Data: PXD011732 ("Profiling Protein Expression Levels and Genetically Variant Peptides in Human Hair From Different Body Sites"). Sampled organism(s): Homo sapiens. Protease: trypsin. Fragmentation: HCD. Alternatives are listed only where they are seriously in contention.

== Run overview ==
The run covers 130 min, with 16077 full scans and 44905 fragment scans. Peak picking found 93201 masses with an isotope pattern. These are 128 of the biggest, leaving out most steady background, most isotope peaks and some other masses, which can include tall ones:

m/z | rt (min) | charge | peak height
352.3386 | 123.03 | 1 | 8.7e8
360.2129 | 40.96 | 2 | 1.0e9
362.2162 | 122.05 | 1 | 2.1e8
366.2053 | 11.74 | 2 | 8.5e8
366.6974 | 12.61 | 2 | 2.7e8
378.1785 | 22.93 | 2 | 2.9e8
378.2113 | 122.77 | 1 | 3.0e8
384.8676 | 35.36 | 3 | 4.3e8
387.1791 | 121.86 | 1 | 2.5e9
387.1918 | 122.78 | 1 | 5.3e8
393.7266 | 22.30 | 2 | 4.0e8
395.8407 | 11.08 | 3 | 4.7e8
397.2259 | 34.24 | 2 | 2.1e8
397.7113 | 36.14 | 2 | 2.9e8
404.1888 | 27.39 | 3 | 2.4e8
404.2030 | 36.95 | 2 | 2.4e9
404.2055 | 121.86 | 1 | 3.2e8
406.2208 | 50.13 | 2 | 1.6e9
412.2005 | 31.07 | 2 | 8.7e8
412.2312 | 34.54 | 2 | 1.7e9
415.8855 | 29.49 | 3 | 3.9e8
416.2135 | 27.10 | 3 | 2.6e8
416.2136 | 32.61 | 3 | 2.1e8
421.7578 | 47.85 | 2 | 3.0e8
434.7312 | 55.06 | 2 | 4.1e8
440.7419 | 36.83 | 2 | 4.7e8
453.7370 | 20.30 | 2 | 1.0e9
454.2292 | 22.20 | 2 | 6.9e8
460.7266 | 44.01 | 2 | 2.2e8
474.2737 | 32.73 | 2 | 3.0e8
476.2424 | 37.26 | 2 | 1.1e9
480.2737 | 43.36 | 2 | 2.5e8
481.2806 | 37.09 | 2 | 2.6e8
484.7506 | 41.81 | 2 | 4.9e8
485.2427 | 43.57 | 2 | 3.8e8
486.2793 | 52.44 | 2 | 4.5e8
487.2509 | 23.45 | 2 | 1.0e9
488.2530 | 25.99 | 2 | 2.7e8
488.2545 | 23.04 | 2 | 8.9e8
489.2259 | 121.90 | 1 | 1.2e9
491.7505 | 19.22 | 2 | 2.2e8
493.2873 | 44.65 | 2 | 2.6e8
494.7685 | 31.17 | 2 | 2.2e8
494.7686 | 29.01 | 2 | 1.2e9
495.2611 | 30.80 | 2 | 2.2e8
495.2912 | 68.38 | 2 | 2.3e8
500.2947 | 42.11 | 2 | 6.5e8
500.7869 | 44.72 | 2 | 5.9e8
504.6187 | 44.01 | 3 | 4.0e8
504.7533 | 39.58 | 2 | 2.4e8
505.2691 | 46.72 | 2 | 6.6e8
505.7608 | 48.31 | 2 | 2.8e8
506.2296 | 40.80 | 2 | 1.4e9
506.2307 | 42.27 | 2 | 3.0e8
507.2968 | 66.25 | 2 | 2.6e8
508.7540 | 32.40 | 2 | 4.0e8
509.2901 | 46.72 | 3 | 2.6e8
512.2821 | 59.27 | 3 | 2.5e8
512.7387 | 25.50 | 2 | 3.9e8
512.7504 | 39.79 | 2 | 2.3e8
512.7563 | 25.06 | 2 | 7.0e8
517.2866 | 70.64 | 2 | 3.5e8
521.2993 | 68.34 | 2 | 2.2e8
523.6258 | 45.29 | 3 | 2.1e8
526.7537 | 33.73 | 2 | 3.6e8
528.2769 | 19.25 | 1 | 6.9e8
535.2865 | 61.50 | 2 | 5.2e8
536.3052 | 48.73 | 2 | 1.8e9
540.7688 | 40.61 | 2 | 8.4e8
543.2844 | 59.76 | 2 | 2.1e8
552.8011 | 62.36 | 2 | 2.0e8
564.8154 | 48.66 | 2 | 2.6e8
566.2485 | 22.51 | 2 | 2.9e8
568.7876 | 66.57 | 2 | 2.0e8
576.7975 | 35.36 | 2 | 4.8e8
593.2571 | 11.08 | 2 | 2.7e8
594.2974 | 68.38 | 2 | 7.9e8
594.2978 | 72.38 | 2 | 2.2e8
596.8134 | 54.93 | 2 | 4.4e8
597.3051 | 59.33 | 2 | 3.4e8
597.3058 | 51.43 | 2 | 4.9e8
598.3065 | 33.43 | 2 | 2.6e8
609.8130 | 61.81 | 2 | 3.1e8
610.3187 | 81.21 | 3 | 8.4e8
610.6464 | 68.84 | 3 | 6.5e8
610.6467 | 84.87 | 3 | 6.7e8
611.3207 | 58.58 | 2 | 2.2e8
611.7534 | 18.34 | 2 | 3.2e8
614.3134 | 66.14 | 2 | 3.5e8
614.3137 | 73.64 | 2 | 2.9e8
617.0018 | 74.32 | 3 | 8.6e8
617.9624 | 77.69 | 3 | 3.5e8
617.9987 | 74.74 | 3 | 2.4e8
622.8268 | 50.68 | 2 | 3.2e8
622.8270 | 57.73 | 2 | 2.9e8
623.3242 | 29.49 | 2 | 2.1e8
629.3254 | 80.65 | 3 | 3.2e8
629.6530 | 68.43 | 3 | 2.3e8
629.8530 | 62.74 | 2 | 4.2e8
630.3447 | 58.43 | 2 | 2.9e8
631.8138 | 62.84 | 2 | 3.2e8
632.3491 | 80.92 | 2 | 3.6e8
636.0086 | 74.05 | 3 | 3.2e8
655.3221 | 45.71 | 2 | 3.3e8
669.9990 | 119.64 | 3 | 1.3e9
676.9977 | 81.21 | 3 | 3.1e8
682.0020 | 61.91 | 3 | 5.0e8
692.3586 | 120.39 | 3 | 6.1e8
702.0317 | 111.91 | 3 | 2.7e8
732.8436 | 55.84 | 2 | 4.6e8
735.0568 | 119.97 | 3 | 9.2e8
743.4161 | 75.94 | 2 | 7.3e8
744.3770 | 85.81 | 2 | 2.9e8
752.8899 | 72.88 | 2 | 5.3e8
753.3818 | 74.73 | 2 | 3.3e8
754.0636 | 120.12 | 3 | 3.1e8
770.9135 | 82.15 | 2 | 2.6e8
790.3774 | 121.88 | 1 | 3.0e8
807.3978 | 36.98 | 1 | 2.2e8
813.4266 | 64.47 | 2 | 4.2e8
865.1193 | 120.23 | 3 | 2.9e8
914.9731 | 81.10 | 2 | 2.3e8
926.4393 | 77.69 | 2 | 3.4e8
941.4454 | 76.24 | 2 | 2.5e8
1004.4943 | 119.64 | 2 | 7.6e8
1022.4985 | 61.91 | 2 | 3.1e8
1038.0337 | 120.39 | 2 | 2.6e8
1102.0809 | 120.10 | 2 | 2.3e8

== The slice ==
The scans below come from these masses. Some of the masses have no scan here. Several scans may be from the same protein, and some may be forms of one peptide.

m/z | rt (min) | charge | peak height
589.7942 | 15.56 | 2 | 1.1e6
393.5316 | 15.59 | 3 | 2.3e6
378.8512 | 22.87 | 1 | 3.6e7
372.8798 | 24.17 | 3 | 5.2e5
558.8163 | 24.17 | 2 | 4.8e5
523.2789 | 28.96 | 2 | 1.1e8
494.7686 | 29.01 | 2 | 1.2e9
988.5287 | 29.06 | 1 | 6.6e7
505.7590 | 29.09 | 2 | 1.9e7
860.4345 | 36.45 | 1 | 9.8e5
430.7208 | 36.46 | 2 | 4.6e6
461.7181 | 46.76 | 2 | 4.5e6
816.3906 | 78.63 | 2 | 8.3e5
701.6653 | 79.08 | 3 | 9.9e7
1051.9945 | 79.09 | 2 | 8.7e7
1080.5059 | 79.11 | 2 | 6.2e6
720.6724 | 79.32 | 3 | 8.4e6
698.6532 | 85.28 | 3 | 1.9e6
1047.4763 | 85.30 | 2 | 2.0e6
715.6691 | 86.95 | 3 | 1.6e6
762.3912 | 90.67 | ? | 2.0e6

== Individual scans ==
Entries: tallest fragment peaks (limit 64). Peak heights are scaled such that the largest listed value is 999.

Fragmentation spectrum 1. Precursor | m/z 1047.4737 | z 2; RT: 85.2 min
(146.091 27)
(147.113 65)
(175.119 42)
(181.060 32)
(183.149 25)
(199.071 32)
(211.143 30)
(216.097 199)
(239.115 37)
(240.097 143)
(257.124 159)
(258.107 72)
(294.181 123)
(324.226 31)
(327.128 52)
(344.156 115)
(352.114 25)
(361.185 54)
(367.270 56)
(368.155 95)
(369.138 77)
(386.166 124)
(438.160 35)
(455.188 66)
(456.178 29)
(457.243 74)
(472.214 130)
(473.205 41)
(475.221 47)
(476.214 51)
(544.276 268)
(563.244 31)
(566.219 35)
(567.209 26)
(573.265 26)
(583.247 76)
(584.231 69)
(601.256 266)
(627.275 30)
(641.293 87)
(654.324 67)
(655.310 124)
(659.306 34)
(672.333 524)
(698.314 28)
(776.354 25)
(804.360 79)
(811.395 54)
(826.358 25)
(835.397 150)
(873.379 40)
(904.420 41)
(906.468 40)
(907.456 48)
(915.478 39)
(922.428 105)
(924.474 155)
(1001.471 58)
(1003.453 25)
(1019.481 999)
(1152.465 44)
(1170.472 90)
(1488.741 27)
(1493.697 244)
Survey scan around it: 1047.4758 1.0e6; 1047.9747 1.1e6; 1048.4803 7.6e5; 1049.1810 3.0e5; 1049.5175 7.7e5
Candidate sequences:
1) SQQQEPLLC[Trioxidation]PSYQSYFK (high, 90%)
Source protein: Keratin, type I cuticular Ha3-II (KRT33B, Q14525) (or a close relative)
Fragment ions:
- y1, 147.11
- int PL-28, 183.15
- b2-17, 199.07
- int PL, 211.14
- b2, 216.10
- int QE-18, 240.10
- int QQ, 257.12
- int QE, 258.11
- y2, 294.18
- int PLL, 324.23
- b3-17, 327.13
- b3, 344.16
- int QQE-18, 368.16
- int QQE, 386.17
- b4-17, 455.19
- y3, 457.24
- b4, 472.21
- int PLLC[Trioxidation], 475.22
- int PSYQ, 476.21
- y4, 544.28
- int PSYQS, 563.24
- a5, 573.27
- b5-18, 583.25
- b5-17, 584.23
- b5, 601.26
- y5-18, 654.32
- y5-17, 655.31
- int PLLC[Trioxidation]PS, 659.31
- y5, 672.33
- b6, 698.31
- b7, 811.40
- y6, 835.40
- y7-18, 904.42
- b8-18, 906.47
- b8-17, 907.46
- y7, 922.43
- b8, 924.47
- y8-18, 1001.47
- y8, 1019.48
- y9-18, 1152.47
- y9, 1170.47
- y12, 1493.70

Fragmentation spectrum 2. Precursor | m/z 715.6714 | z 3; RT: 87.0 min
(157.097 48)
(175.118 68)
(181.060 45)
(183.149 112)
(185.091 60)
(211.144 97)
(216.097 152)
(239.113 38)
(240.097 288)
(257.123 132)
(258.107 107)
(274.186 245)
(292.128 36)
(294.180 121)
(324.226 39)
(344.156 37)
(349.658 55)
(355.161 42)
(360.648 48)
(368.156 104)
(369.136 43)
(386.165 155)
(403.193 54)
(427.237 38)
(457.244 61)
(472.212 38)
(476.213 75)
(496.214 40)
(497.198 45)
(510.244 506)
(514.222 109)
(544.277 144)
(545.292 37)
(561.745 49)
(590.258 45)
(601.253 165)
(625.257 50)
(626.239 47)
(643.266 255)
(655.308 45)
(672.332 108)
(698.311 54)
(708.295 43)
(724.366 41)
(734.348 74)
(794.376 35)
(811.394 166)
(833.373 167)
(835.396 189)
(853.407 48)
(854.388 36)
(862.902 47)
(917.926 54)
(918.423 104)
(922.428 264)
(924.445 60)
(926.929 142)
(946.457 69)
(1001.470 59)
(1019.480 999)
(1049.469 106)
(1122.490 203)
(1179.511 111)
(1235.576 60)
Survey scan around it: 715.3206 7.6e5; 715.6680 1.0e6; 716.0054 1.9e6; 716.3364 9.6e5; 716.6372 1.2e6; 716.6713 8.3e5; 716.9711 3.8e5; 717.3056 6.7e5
Relative to scan 1, this peptide measures about 51.06 Da heavier. The peaks in common include that scan's y2, y3, y4, y5, y6, y7 and y8.
Candidate sequences:
1) [Acetyl]-SQQQEPLLC[Carbamidomethyl]PSYQSYFK (high, 85%)
2) something else (very low, 15%)
Source protein: Keratin, type I cuticular Ha3-II (KRT33B, Q14525) (or a close relative)
Fragment ions:
- int PS-28, 157.10
- int PL-28, 183.15
- int PS, 185.09
- int PL, 211.14
- int QS, 216.10
- b2-18, 240.10
- int QQ, 257.12
- b2, 258.11
- int YQ, 292.13
- y2, 294.18
- int PLL, 324.23
- int QEP, 355.16
- b3-18, 368.16
- b3-17, 369.14
- b3, 386.17
- y3, 457.24
- int PSYQ, 476.21
- b4-18, 496.21
- b4-17, 497.20
- y8^2, 510.24
- b4, 514.22
- y4, 544.28
- y9^2, 590.26
- b5-18, 625.26
- b5-17, 626.24
- b5, 643.27
- y5-17, 655.31
- y5, 672.33
- y6, 835.40
- b7, 853.41
- y7, 922.43
- y8-18, 1001.47
- y8, 1019.48
- y9, 1179.51

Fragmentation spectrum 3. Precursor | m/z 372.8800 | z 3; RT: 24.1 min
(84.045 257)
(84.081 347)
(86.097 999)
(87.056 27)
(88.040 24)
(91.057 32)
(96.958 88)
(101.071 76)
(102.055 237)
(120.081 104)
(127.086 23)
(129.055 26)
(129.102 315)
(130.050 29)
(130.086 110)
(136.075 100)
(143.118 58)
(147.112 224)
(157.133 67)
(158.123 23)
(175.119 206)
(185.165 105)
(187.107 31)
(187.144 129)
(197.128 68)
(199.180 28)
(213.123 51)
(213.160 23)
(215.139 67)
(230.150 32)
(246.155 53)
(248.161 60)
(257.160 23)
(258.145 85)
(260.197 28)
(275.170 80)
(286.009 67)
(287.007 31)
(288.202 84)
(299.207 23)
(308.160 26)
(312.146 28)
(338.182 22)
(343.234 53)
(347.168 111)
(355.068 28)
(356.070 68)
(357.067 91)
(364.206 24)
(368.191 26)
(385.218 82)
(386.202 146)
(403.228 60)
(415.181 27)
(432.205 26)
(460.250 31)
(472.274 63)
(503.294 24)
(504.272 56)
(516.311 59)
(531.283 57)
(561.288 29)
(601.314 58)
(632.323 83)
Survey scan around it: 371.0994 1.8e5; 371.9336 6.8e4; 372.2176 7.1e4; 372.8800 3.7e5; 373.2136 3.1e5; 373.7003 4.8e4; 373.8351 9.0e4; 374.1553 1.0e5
Candidate sequences:
1) KTIEELQQK (very high, 99%)
Source protein: Keratin, type I cuticular Ha3-II (KRT33B, Q14525) (or a close relative)
Fragment ions:
- E-18 immonium, 84.05
- K-17 immonium, 84.08
- L/I immonium, 86.10
- Q immonium, 101.07
- E immonium, 102.06
- y1-18, 129.10
- y1-17, 130.09
- y1, 147.11
- b2-17, 213.12
- b2, 230.15
- y2-18, 257.16
- y2-17, 258.15
- y2, 275.17
- b3, 343.23
- y3-18, 385.22
- y3-17, 386.20
- y3, 403.23
- b4, 472.27
- y4, 516.31
- b5, 601.31

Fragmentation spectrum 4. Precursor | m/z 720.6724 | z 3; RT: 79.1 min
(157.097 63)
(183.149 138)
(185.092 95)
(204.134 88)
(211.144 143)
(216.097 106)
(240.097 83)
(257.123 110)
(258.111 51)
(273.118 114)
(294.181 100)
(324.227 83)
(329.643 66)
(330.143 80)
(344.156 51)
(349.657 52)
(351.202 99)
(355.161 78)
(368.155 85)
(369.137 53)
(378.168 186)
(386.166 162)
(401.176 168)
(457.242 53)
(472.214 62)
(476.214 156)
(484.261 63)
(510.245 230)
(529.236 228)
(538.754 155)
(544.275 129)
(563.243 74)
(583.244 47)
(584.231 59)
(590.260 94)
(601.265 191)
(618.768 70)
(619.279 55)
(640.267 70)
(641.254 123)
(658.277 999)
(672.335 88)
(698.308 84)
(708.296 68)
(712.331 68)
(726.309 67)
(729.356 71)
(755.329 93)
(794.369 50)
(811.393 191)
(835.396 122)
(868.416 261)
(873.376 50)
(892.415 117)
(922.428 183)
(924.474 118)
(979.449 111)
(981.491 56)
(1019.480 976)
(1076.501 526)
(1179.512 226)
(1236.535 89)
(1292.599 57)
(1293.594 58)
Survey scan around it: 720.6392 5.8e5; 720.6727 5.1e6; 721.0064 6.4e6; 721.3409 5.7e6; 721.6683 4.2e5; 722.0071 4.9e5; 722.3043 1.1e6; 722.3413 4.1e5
Relative to scan 2, the neutral mass is about 15.00 Da heavier. The peaks in common include that scan's y4, y5, y6, y7, y8, y8^2, y9 and y9^2. Moved by the same mass: scan 2's b2 to 273.12, b3 to 401.18, b4 to 529.24, b5 to 658.28, b7 to 868.42.
Candidate sequences:
1) [Carbamidomethyl]-SQQQEPLLC[Carbamidomethyl]PSYQSYFK (moderate, 70%)
2) something else (very low, 30%)
Source protein: Keratin, type I cuticular Ha3-II (KRT33B, Q14525) (or a close relative), if the peptide is right
Fragment ions:
- int PS-28, 157.10
- int PL-28, 183.15
- int PS, 185.09
- int PL, 211.14
- int QS, 216.10
- int QQ, 257.12
- b2, 273.12
- y2, 294.18
- int PLL, 324.23
- int QEP, 355.16
- int QQE-18, 368.16
- int QQE, 386.17
- b3, 401.18
- y3, 457.24
- int PSYQ, 476.21
- int PLLC[Carbamidomethyl], 484.26
- y8^2, 510.25
- b4, 529.24
- y4, 544.28
- int PSYQS, 563.24
- y9^2, 590.26
- b5-18, 640.27
- b5-17, 641.25
- b5, 658.28
- y5, 672.34
- int PSYQSY, 726.31
- b6, 755.33
- y6, 835.40
- b7, 868.42
- y7, 922.43
- b8, 981.49
- y8, 1019.48
- y9, 1179.51
- y10, 1292.60
- y10 M+1, 1293.59

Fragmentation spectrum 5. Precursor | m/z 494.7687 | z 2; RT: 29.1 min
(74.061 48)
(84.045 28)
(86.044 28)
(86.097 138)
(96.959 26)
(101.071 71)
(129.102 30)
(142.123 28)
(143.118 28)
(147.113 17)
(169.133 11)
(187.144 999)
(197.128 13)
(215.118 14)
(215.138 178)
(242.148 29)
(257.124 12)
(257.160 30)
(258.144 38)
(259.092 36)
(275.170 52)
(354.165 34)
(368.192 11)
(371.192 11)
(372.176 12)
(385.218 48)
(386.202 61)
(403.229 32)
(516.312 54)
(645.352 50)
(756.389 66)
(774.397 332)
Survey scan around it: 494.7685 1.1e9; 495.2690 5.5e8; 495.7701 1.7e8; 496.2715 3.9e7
Against scan 3, this peptide measures about 128.10 Da lighter. Recurring here: that scan's y1, y2, y3 and y4. Moved by the same mass: that scan's b3 to 215.14 (b2 here).
Candidate sequences:
1) TIEELQQK (very high, 99%)
Source protein: Keratin, type I cuticular Ha3-II (KRT33B, Q14525) (or a close relative)
Fragment ions:
- a1, 74.06
- E-18 immonium, 84.05
- L/I immonium, 86.10
- Q immonium, 101.07
- y1-18, 129.10
- y1, 147.11
- a2, 187.14
- b2-18, 197.13
- b2, 215.14
- int LQ, 242.15
- int QQ, 257.12
- y2-18, 257.16
- y2-17, 258.14
- int EE, 259.09
- y2, 275.17
- int IEE-18, 354.17
- int ELQ, 371.19
- int IEE, 372.18
- y3-18, 385.22
- y3-17, 386.20
- y3, 403.23
- y4, 516.31
- y5, 645.35
- y6-18, 756.39
- y6, 774.40

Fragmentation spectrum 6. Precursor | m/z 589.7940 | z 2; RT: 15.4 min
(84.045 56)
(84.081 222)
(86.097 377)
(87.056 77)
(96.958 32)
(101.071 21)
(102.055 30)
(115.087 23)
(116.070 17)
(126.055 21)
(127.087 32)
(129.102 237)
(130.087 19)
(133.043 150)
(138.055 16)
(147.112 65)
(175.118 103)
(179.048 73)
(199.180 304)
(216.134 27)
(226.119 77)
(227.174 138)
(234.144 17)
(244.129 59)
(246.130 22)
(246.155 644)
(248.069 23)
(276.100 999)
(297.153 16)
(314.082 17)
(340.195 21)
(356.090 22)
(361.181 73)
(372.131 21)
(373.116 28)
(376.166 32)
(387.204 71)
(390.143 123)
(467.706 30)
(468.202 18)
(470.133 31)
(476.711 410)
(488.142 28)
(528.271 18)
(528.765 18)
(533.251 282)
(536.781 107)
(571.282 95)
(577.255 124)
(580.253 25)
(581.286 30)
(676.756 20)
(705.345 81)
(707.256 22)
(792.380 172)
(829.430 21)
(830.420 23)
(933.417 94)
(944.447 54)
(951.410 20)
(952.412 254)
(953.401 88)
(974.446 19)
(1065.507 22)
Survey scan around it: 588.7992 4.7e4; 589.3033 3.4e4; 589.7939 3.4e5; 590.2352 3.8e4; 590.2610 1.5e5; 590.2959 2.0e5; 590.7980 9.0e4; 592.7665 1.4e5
Candidate sequences:
1) ILC[Carbamidomethyl]SKSEN[Deamidated]AR (very high, 99%)
Source protein: Keratin, type I cuticular Ha3-II (KRT33B, Q14525) (or a close relative)
Fragment ions:
- E-18 immonium, 84.05
- K-17 immonium, 84.08
- L/I immonium, 86.10
- E immonium, 102.06
- C(cam) immonium, 133.04
- y1, 175.12
- a2, 199.18
- int SK, 216.13
- b2, 227.17
- y2, 246.16
- int C[Carbamidomethyl]S, 248.07
- y3, 361.18
- int C[Carbamidomethyl]SK, 376.17
- b3, 387.20
- y8-18^2, 467.71
- y8^2, 476.71
- y9^2, 533.25
- y5, 577.26
- y6, 705.35
- y7, 792.38
- y8, 952.41

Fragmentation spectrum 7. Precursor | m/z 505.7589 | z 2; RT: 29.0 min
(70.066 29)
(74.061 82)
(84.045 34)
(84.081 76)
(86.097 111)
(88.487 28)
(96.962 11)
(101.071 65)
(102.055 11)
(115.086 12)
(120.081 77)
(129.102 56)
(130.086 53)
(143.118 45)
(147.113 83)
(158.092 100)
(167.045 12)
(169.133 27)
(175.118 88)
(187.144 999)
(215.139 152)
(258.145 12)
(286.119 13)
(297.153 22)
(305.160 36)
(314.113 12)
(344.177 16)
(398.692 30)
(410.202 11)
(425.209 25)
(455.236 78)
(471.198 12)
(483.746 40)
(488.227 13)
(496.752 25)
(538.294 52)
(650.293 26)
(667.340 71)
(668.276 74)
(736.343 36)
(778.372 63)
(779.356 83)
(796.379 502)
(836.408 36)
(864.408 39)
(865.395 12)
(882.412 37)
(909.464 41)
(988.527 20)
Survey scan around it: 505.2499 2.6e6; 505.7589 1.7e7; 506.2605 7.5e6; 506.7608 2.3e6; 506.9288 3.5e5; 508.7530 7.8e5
Candidate sequences: none found

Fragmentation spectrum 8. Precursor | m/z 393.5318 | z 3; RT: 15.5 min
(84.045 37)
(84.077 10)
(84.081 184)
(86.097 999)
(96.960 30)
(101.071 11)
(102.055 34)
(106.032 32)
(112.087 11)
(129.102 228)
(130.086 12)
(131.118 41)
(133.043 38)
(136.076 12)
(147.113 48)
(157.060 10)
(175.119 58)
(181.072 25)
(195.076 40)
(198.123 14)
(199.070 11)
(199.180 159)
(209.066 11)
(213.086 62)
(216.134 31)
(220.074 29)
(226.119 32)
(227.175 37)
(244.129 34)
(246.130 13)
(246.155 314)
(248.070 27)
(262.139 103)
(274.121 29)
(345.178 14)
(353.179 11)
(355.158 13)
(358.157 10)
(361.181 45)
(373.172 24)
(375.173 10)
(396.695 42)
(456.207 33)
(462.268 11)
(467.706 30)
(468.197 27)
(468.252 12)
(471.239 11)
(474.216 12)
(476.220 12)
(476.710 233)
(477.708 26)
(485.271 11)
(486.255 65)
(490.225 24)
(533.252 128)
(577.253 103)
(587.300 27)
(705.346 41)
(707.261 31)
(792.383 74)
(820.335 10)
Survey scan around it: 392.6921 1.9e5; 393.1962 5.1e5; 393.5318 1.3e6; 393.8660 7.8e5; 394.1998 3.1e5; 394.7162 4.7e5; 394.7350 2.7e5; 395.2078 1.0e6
Same neutral mass as scan 6, at another charge and at about the same time. Recurring here: scan 6's y1, y2, y3, y5, y6, y7, y8^2 and y9^2.
Candidate sequences:
1) ILC[Carbamidomethyl]SKSEN[Deamidated]AR (very high, 99%)
Source protein: Keratin, type I cuticular Ha3-II (KRT33B, Q14525) (or a close relative)
Fragment ions:
- E-18 immonium, 84.05
- K-17 immonium, 84.08
- L/I immonium, 86.10
- E immonium, 102.06
- R-17 immonium, 112.09
- C(cam) immonium, 133.04
- y1, 175.12
- int SK-18, 198.12
- a2, 199.18
- int SK, 216.13
- int C[Carbamidomethyl]S-28, 220.07
- b2, 227.18
- y2, 246.16
- int C[Carbamidomethyl]S, 248.07
- int LC[Carbamidomethyl], 274.12
- int KSE, 345.18
- y6^2, 353.18
- y3, 361.18
- y7^2, 396.70
- y8-18^2, 467.71
- y8-17^2, 468.20
- y8^2, 476.71
- y4, 490.23
- y9^2, 533.25
- y5, 577.25
- y6, 705.35
- y7, 792.38

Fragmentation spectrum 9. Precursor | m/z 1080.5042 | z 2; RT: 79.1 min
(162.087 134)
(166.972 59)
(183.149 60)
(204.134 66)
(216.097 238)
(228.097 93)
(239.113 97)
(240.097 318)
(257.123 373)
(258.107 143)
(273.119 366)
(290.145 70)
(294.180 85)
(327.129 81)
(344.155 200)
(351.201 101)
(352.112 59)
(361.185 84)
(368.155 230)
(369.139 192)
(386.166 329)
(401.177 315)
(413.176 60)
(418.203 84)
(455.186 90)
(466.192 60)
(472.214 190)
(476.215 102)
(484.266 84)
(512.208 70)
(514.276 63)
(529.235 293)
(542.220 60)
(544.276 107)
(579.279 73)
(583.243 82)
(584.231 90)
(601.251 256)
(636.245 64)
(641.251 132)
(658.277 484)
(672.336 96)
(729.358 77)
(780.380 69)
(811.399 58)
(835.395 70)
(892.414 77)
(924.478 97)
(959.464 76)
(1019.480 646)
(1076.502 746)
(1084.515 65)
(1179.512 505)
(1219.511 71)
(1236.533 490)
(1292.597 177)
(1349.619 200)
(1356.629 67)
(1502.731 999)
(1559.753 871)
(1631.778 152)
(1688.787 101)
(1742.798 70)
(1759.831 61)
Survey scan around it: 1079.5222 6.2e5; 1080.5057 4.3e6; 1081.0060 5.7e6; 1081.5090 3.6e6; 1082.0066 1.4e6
Candidate sequences: no reliable match

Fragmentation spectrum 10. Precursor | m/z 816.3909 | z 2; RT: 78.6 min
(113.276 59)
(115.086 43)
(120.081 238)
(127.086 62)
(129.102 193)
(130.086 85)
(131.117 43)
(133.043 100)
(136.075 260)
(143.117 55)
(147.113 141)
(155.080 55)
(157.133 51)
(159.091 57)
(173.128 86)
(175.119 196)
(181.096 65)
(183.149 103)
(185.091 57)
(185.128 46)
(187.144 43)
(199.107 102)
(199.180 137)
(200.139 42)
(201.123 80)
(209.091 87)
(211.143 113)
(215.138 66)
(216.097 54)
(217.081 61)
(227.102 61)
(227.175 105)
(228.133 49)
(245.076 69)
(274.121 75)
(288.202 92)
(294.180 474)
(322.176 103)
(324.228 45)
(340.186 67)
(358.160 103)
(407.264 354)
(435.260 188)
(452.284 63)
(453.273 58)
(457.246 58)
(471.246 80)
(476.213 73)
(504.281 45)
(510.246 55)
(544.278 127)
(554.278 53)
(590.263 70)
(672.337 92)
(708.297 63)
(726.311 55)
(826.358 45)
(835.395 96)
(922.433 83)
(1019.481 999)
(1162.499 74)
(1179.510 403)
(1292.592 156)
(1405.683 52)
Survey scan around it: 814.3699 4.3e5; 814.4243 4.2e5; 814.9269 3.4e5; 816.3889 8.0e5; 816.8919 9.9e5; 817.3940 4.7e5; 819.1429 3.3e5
Compared with scan 1, the neutral mass is about 462.17 Da lighter. Recurring here: scan 1's y1, y2, y3, y4, y5, y6, y7 and y8.
Candidate sequences:
1) EPLLC[Carbamidomethyl]PSYQSYFK (very high, 99%)
Source protein: Keratin, type I cuticular Ha3-II (KRT33B, Q14525) (or a close relative)
Fragment ions:
- F immonium, 120.08
- y1-18, 129.10
- y1-17, 130.09
- C(cam) immonium, 133.04
- Y immonium, 136.08
- y1, 147.11
- int PL-28, 183.15
- int PS, 185.09
- a2, 199.11
- int LL-28, 199.18
- b2-18, 209.09
- int PL, 211.14
- int QS, 216.10
- b2, 227.10
- int LL, 227.18
- int LC[Carbamidomethyl], 274.12
- y2, 294.18
- b3-18, 322.18
- int PLL, 324.23
- b3, 340.19
- b4-18, 435.26
- b4, 453.27
- y3, 457.25
- int PSYQ, 476.21
- y8^2, 510.25
- y4, 544.28
- y9^2, 590.26
- y5, 672.34
- int PSYQSY, 726.31
- y6, 835.40
- y7, 922.43
- y8, 1019.48
- y9-17, 1162.50
- y9, 1179.51
- y10, 1292.59
- y11, 1405.68

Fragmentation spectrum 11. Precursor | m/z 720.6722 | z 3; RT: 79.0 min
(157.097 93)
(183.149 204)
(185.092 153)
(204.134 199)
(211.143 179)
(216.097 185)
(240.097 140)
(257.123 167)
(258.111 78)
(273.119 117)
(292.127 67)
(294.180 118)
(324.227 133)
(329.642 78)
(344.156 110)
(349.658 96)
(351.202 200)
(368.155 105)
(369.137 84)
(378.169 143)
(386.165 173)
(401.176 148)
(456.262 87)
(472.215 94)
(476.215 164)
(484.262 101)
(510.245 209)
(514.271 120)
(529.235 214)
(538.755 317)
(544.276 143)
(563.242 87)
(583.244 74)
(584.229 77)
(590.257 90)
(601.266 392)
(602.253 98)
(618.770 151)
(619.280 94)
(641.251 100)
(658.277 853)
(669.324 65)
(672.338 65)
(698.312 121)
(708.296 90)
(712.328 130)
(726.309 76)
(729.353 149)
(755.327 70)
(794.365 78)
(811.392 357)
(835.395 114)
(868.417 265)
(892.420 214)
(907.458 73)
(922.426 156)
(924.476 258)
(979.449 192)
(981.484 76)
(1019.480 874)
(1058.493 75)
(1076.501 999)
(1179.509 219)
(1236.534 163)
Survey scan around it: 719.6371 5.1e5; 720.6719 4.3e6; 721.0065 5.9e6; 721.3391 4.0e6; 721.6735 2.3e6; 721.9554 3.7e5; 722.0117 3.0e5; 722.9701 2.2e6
Candidate sequences: unidentified

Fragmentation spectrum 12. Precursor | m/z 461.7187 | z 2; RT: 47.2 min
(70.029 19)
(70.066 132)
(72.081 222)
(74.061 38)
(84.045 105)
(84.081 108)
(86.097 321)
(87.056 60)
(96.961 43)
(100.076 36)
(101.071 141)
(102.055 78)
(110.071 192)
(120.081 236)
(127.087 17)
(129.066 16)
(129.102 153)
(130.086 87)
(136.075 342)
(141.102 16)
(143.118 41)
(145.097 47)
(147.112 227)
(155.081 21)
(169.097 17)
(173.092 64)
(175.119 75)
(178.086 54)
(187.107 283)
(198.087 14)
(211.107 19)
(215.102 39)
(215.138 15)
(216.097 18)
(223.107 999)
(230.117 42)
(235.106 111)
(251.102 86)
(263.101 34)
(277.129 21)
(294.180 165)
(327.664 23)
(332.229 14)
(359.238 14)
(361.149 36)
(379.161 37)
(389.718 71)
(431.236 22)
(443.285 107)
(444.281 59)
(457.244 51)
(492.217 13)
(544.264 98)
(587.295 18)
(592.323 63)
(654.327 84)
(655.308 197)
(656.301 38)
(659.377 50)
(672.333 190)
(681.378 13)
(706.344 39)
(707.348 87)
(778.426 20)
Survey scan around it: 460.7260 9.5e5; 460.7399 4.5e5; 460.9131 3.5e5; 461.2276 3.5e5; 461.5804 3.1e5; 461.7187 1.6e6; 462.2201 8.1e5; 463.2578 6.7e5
Against scan 10, the neutral mass is about 709.34 Da lighter. Shared peaks include that scan's y1, y2, y3 and y5.
Candidate sequences:
1) SYQSYFK (very high, 98%)
Source protein: Keratin, type I cuticular Ha3-II (KRT33B, Q14525) (or a close relative)
Fragment ions:
- Q-17 immonium, 84.05
- K-17 immonium, 84.08
- Q immonium, 101.07
- F immonium, 120.08
- y1-18, 129.10
- y1-17, 130.09
- Y immonium, 136.08
- y1, 147.11
- int QS-18, 198.09
- int QS, 216.10
- a2, 223.11
- b2, 251.10
- y2, 294.18
- y5-18^2, 327.66
- b3-18, 361.15
- b3, 379.16
- y3, 457.24
- y5-18, 654.33
- y5-17, 655.31
- y5, 672.33

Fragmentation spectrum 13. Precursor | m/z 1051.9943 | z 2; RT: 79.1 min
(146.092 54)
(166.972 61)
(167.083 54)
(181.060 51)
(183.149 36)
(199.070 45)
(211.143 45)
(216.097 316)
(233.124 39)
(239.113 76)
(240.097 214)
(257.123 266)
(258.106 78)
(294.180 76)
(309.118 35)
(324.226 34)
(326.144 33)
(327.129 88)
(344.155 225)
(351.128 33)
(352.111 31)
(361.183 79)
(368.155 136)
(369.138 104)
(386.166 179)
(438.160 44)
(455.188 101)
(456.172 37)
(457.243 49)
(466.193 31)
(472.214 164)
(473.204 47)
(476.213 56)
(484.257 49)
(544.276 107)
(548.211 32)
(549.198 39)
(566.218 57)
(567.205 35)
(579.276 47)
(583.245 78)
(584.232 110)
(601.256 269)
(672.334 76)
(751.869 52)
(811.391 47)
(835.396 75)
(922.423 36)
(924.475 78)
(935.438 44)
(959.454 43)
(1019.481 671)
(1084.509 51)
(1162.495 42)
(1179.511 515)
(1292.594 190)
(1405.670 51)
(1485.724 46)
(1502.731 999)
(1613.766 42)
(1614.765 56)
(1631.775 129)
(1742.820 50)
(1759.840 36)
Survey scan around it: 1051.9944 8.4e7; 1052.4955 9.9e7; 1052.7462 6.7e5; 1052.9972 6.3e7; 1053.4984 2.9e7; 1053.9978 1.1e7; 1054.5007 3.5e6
Relative to scan 1, the neutral mass is about 9.04 Da heavier. Shared peaks include scan 1's b8, y2, y3, y4, y5, y6, y7 and y8. Moved by the same mass: that scan's y9 to 1179.51, y12 to 1502.73.
Candidate sequences:
1) SQQQEPLLC[Carbamidomethyl]PSYQSYFK (very high, 99%)
Source protein: Keratin, type I cuticular Ha3-II (KRT33B, Q14525) (or a close relative)
Fragment ions:
- int PL-28, 183.15
- b2-17, 199.07
- int PL, 211.14
- b2, 216.10
- int QE-18, 240.10
- int QQ, 257.12
- int QE, 258.11
- y2, 294.18
- int PLL, 324.23
- b3-18, 326.14
- b3-17, 327.13
- b3, 344.16
- int QQE-18, 368.16
- int QQE, 386.17
- b4-17, 455.19
- y3, 457.24
- int SYQS, 466.19
- b4, 472.21
- int PSYQ, 476.21
- int PLLC[Carbamidomethyl], 484.26
- y4, 544.28
- b5-18, 583.25
- b5-17, 584.23
- b5, 601.26
- y5, 672.33
- y12^2, 751.87
- b7, 811.39
- y6, 835.40
- y7, 922.42
- b8, 924.48
- y15-18^2, 935.44
- y8, 1019.48
- b9, 1084.51
- y9, 1179.51
- y10, 1292.59
- y11, 1405.67
- y12, 1502.73
- y13-18, 1613.77
- y13-18 M+1, 1614.77
- y13, 1631.78
- y14-17, 1742.82
- y14, 1759.84

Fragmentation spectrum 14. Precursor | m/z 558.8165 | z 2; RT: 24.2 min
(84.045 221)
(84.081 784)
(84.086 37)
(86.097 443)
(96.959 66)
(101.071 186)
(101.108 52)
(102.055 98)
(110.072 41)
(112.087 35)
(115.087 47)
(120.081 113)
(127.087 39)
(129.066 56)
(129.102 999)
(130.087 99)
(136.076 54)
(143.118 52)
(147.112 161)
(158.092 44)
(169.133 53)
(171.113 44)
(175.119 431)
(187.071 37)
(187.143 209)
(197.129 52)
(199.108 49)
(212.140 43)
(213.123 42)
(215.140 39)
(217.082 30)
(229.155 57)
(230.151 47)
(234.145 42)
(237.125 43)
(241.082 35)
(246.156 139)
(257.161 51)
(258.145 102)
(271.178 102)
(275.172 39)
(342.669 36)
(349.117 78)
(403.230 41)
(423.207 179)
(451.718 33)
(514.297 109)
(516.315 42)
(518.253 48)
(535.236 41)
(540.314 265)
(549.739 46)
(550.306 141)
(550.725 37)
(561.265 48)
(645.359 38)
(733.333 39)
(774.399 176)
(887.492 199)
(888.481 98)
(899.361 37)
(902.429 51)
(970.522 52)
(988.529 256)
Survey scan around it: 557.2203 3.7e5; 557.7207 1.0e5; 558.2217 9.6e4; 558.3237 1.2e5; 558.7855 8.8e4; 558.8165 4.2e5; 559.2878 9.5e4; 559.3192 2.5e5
The same neutral mass as scan 3, at another charge and at about the same time. Shared peaks include scan 3's b2, y1, y2, y3 and y4.
Candidate sequences:
1) KTIEELQQK (very high, 99%)
Source protein: Keratin, type I cuticular Ha3-II (KRT33B, Q14525) (or a close relative)
Fragment ions:
- E-18 immonium, 84.05
- K-17 immonium, 84.08
- L/I immonium, 86.10
- Q immonium, 101.07
- a1, 101.11
- E immonium, 102.06
- y1-18, 129.10
- y1-17, 130.09
- y1, 147.11
- b2-18, 212.14
- b2-17, 213.12
- b2, 230.15
- y2-18, 257.16
- y2-17, 258.15
- y2, 275.17
- y3, 403.23
- y4, 516.32
- p-17^2, 550.31
- y5, 645.36
- y6, 774.40
- y7, 887.49
- b8, 970.52
- y8, 988.53

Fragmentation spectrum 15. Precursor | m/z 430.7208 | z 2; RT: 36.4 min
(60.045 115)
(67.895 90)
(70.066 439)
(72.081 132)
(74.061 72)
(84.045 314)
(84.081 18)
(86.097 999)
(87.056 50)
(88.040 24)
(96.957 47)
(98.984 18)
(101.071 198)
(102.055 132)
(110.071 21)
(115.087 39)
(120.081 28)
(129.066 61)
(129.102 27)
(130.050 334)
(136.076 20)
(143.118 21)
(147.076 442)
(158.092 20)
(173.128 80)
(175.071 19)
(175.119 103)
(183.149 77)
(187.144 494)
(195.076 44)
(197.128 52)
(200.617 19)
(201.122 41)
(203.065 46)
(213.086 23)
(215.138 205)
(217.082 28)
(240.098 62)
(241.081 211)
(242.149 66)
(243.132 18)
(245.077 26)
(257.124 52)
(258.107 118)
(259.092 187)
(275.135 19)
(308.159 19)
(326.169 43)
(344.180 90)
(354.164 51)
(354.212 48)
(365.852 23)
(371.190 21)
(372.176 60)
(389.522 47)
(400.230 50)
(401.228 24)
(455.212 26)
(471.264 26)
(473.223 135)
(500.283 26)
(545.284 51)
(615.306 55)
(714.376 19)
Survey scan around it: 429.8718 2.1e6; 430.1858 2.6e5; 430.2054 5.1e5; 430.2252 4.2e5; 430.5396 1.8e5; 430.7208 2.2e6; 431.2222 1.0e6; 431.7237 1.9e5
Relative to scan 5, the neutral mass is about 128.10 Da lighter. The peaks in common include scan 5's b2. Moved by the same mass: that scan's y2 to 147.08 (y1 here), y3 to 275.14 (y2 here).
Candidate sequences:
1) TIEELQQ (very high, 98%)
Source protein: Keratin, type I cuticular Ha3-II (KRT33B, Q14525) (or a close relative)
Fragment ions:
- a1, 74.06
- E-18 immonium, 84.05
- L/I immonium, 86.10
- Q immonium, 101.07
- E immonium, 102.06
- y1-18, 129.07
- y1-17, 130.05
- y1, 147.08
- a2, 187.14
- b2-18, 197.13
- b2, 215.14
- int EE-18, 241.08
- int LQ, 242.15
- int IE, 243.13
- y2-18, 257.12
- y2-17, 258.11
- int EE, 259.09
- y2, 275.14
- b3-18, 326.17
- b3, 344.18
- int IEE-18, 354.16
- y3-17, 371.19
- int IEE, 372.18
- b4-18, 455.21
- b4, 473.22

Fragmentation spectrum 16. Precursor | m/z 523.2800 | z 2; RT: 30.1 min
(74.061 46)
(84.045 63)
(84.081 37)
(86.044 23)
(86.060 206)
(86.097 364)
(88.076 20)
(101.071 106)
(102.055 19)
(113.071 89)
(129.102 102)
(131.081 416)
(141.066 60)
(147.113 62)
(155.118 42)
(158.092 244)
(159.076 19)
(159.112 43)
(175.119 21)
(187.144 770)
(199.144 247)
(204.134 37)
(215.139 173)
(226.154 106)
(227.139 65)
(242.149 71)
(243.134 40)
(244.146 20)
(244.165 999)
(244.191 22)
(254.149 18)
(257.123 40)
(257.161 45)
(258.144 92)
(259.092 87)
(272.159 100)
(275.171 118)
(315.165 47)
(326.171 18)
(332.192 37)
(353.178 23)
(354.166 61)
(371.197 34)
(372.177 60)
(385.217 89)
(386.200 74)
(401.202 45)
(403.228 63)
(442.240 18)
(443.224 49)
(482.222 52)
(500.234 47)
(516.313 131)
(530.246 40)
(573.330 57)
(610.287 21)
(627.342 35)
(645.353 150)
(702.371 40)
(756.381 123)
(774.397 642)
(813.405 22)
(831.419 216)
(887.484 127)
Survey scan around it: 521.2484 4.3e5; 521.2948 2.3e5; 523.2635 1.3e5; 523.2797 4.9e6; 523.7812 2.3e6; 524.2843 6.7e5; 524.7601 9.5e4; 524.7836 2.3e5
Compared with scan 5, the neutral mass is about 57.02 Da heavier. Shared peaks include that scan's y1, y2, y3, y4, y5 and y6. Shifted by that mass: scan 5's b2 to 272.16.
Candidate sequences:
1) [Carbamidomethyl]-TIEELQQK (high, 90%)
Source protein: Keratin, type I cuticular Ha3-II (KRT33B, Q14525) (or a close relative)
Fragment ions:
- T immonium, 74.06
- E-18 immonium, 84.05
- K-17 immonium, 84.08
- L/I immonium, 86.10
- Q immonium, 101.07
- E immonium, 102.06
- y1-18, 129.10
- a1, 131.08
- y1, 147.11
- b1, 159.08
- int IE-28, 215.14
- int LQ, 242.15
- int IE, 243.13
- a2, 244.17
- b2-18, 254.15
- int QQ, 257.12
- y2-18, 257.16
- y2-17, 258.14
- int EE, 259.09
- b2, 272.16
- y2, 275.17
- int IEE-18, 354.17
- int IEE, 372.18
- y3-18, 385.22
- y3-17, 386.20
- b3, 401.20
- y3, 403.23
- int EELQ, 500.23
- y4, 516.31
- b4, 530.25
- y5-18, 627.34
- y5, 645.35
- y6-18, 756.38
- y6, 774.40
- y7, 887.48

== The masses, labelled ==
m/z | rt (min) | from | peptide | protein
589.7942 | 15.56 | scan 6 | ILC[Carbamidomethyl]SKSEN[Deamidated]AR | KRT33B (or a close relative)
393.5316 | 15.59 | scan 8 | ILC[Carbamidomethyl]SKSEN[Deamidated]AR | KRT33B (or a close relative)
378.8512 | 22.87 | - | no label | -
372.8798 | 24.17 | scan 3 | KTIEELQQK | KRT33B (or a close relative)
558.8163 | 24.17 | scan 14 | KTIEELQQK | KRT33B (or a close relative)
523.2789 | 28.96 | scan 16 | [Carbamidomethyl]-TIEELQQK | KRT33B (or a close relative)
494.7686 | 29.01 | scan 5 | TIEELQQK | KRT33B (or a close relative)
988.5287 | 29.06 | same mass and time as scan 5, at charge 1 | TIEELQQK | KRT33B (or a close relative)
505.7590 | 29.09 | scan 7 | no label | -
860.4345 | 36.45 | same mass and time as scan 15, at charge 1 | TIEELQQ | KRT33B (or a close relative)
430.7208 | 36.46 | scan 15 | TIEELQQ | KRT33B (or a close relative)
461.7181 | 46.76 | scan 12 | SYQSYFK | KRT33B (or a close relative)
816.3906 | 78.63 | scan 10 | EPLLC[Carbamidomethyl]PSYQSYFK | KRT33B (or a close relative)
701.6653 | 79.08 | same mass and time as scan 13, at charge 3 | SQQQEPLLC[Carbamidomethyl]PSYQSYFK | KRT33B (or a close relative)
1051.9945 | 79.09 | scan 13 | SQQQEPLLC[Carbamidomethyl]PSYQSYFK | KRT33B (or a close relative)
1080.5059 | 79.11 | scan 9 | no label | -
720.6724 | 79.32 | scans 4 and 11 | [Carbamidomethyl]-SQQQEPLLC[Carbamidomethyl]PSYQSYFK (uncertain) | KRT33B (or a close relative), if the peptide is right
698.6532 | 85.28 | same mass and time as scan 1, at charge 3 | SQQQEPLLC[Trioxidation]PSYQSYFK | KRT33B (or a close relative)
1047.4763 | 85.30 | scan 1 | SQQQEPLLC[Trioxidation]PSYQSYFK | KRT33B (or a close relative)
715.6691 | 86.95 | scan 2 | [Acetyl]-SQQQEPLLC[Carbamidomethyl]PSYQSYFK | KRT33B (or a close relative)
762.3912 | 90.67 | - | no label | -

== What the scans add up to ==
- Scans 1, 2, 3, 5, 6, 8, 10, 12, 13, 14, 15 and 16: 7 peptides of Keratin, type I cuticular Ha3-II (KRT33B, Q14525). These scans cover residues 92-126 of its 404 residues. Each could also come from a close relative. Scan 4 may belong here too.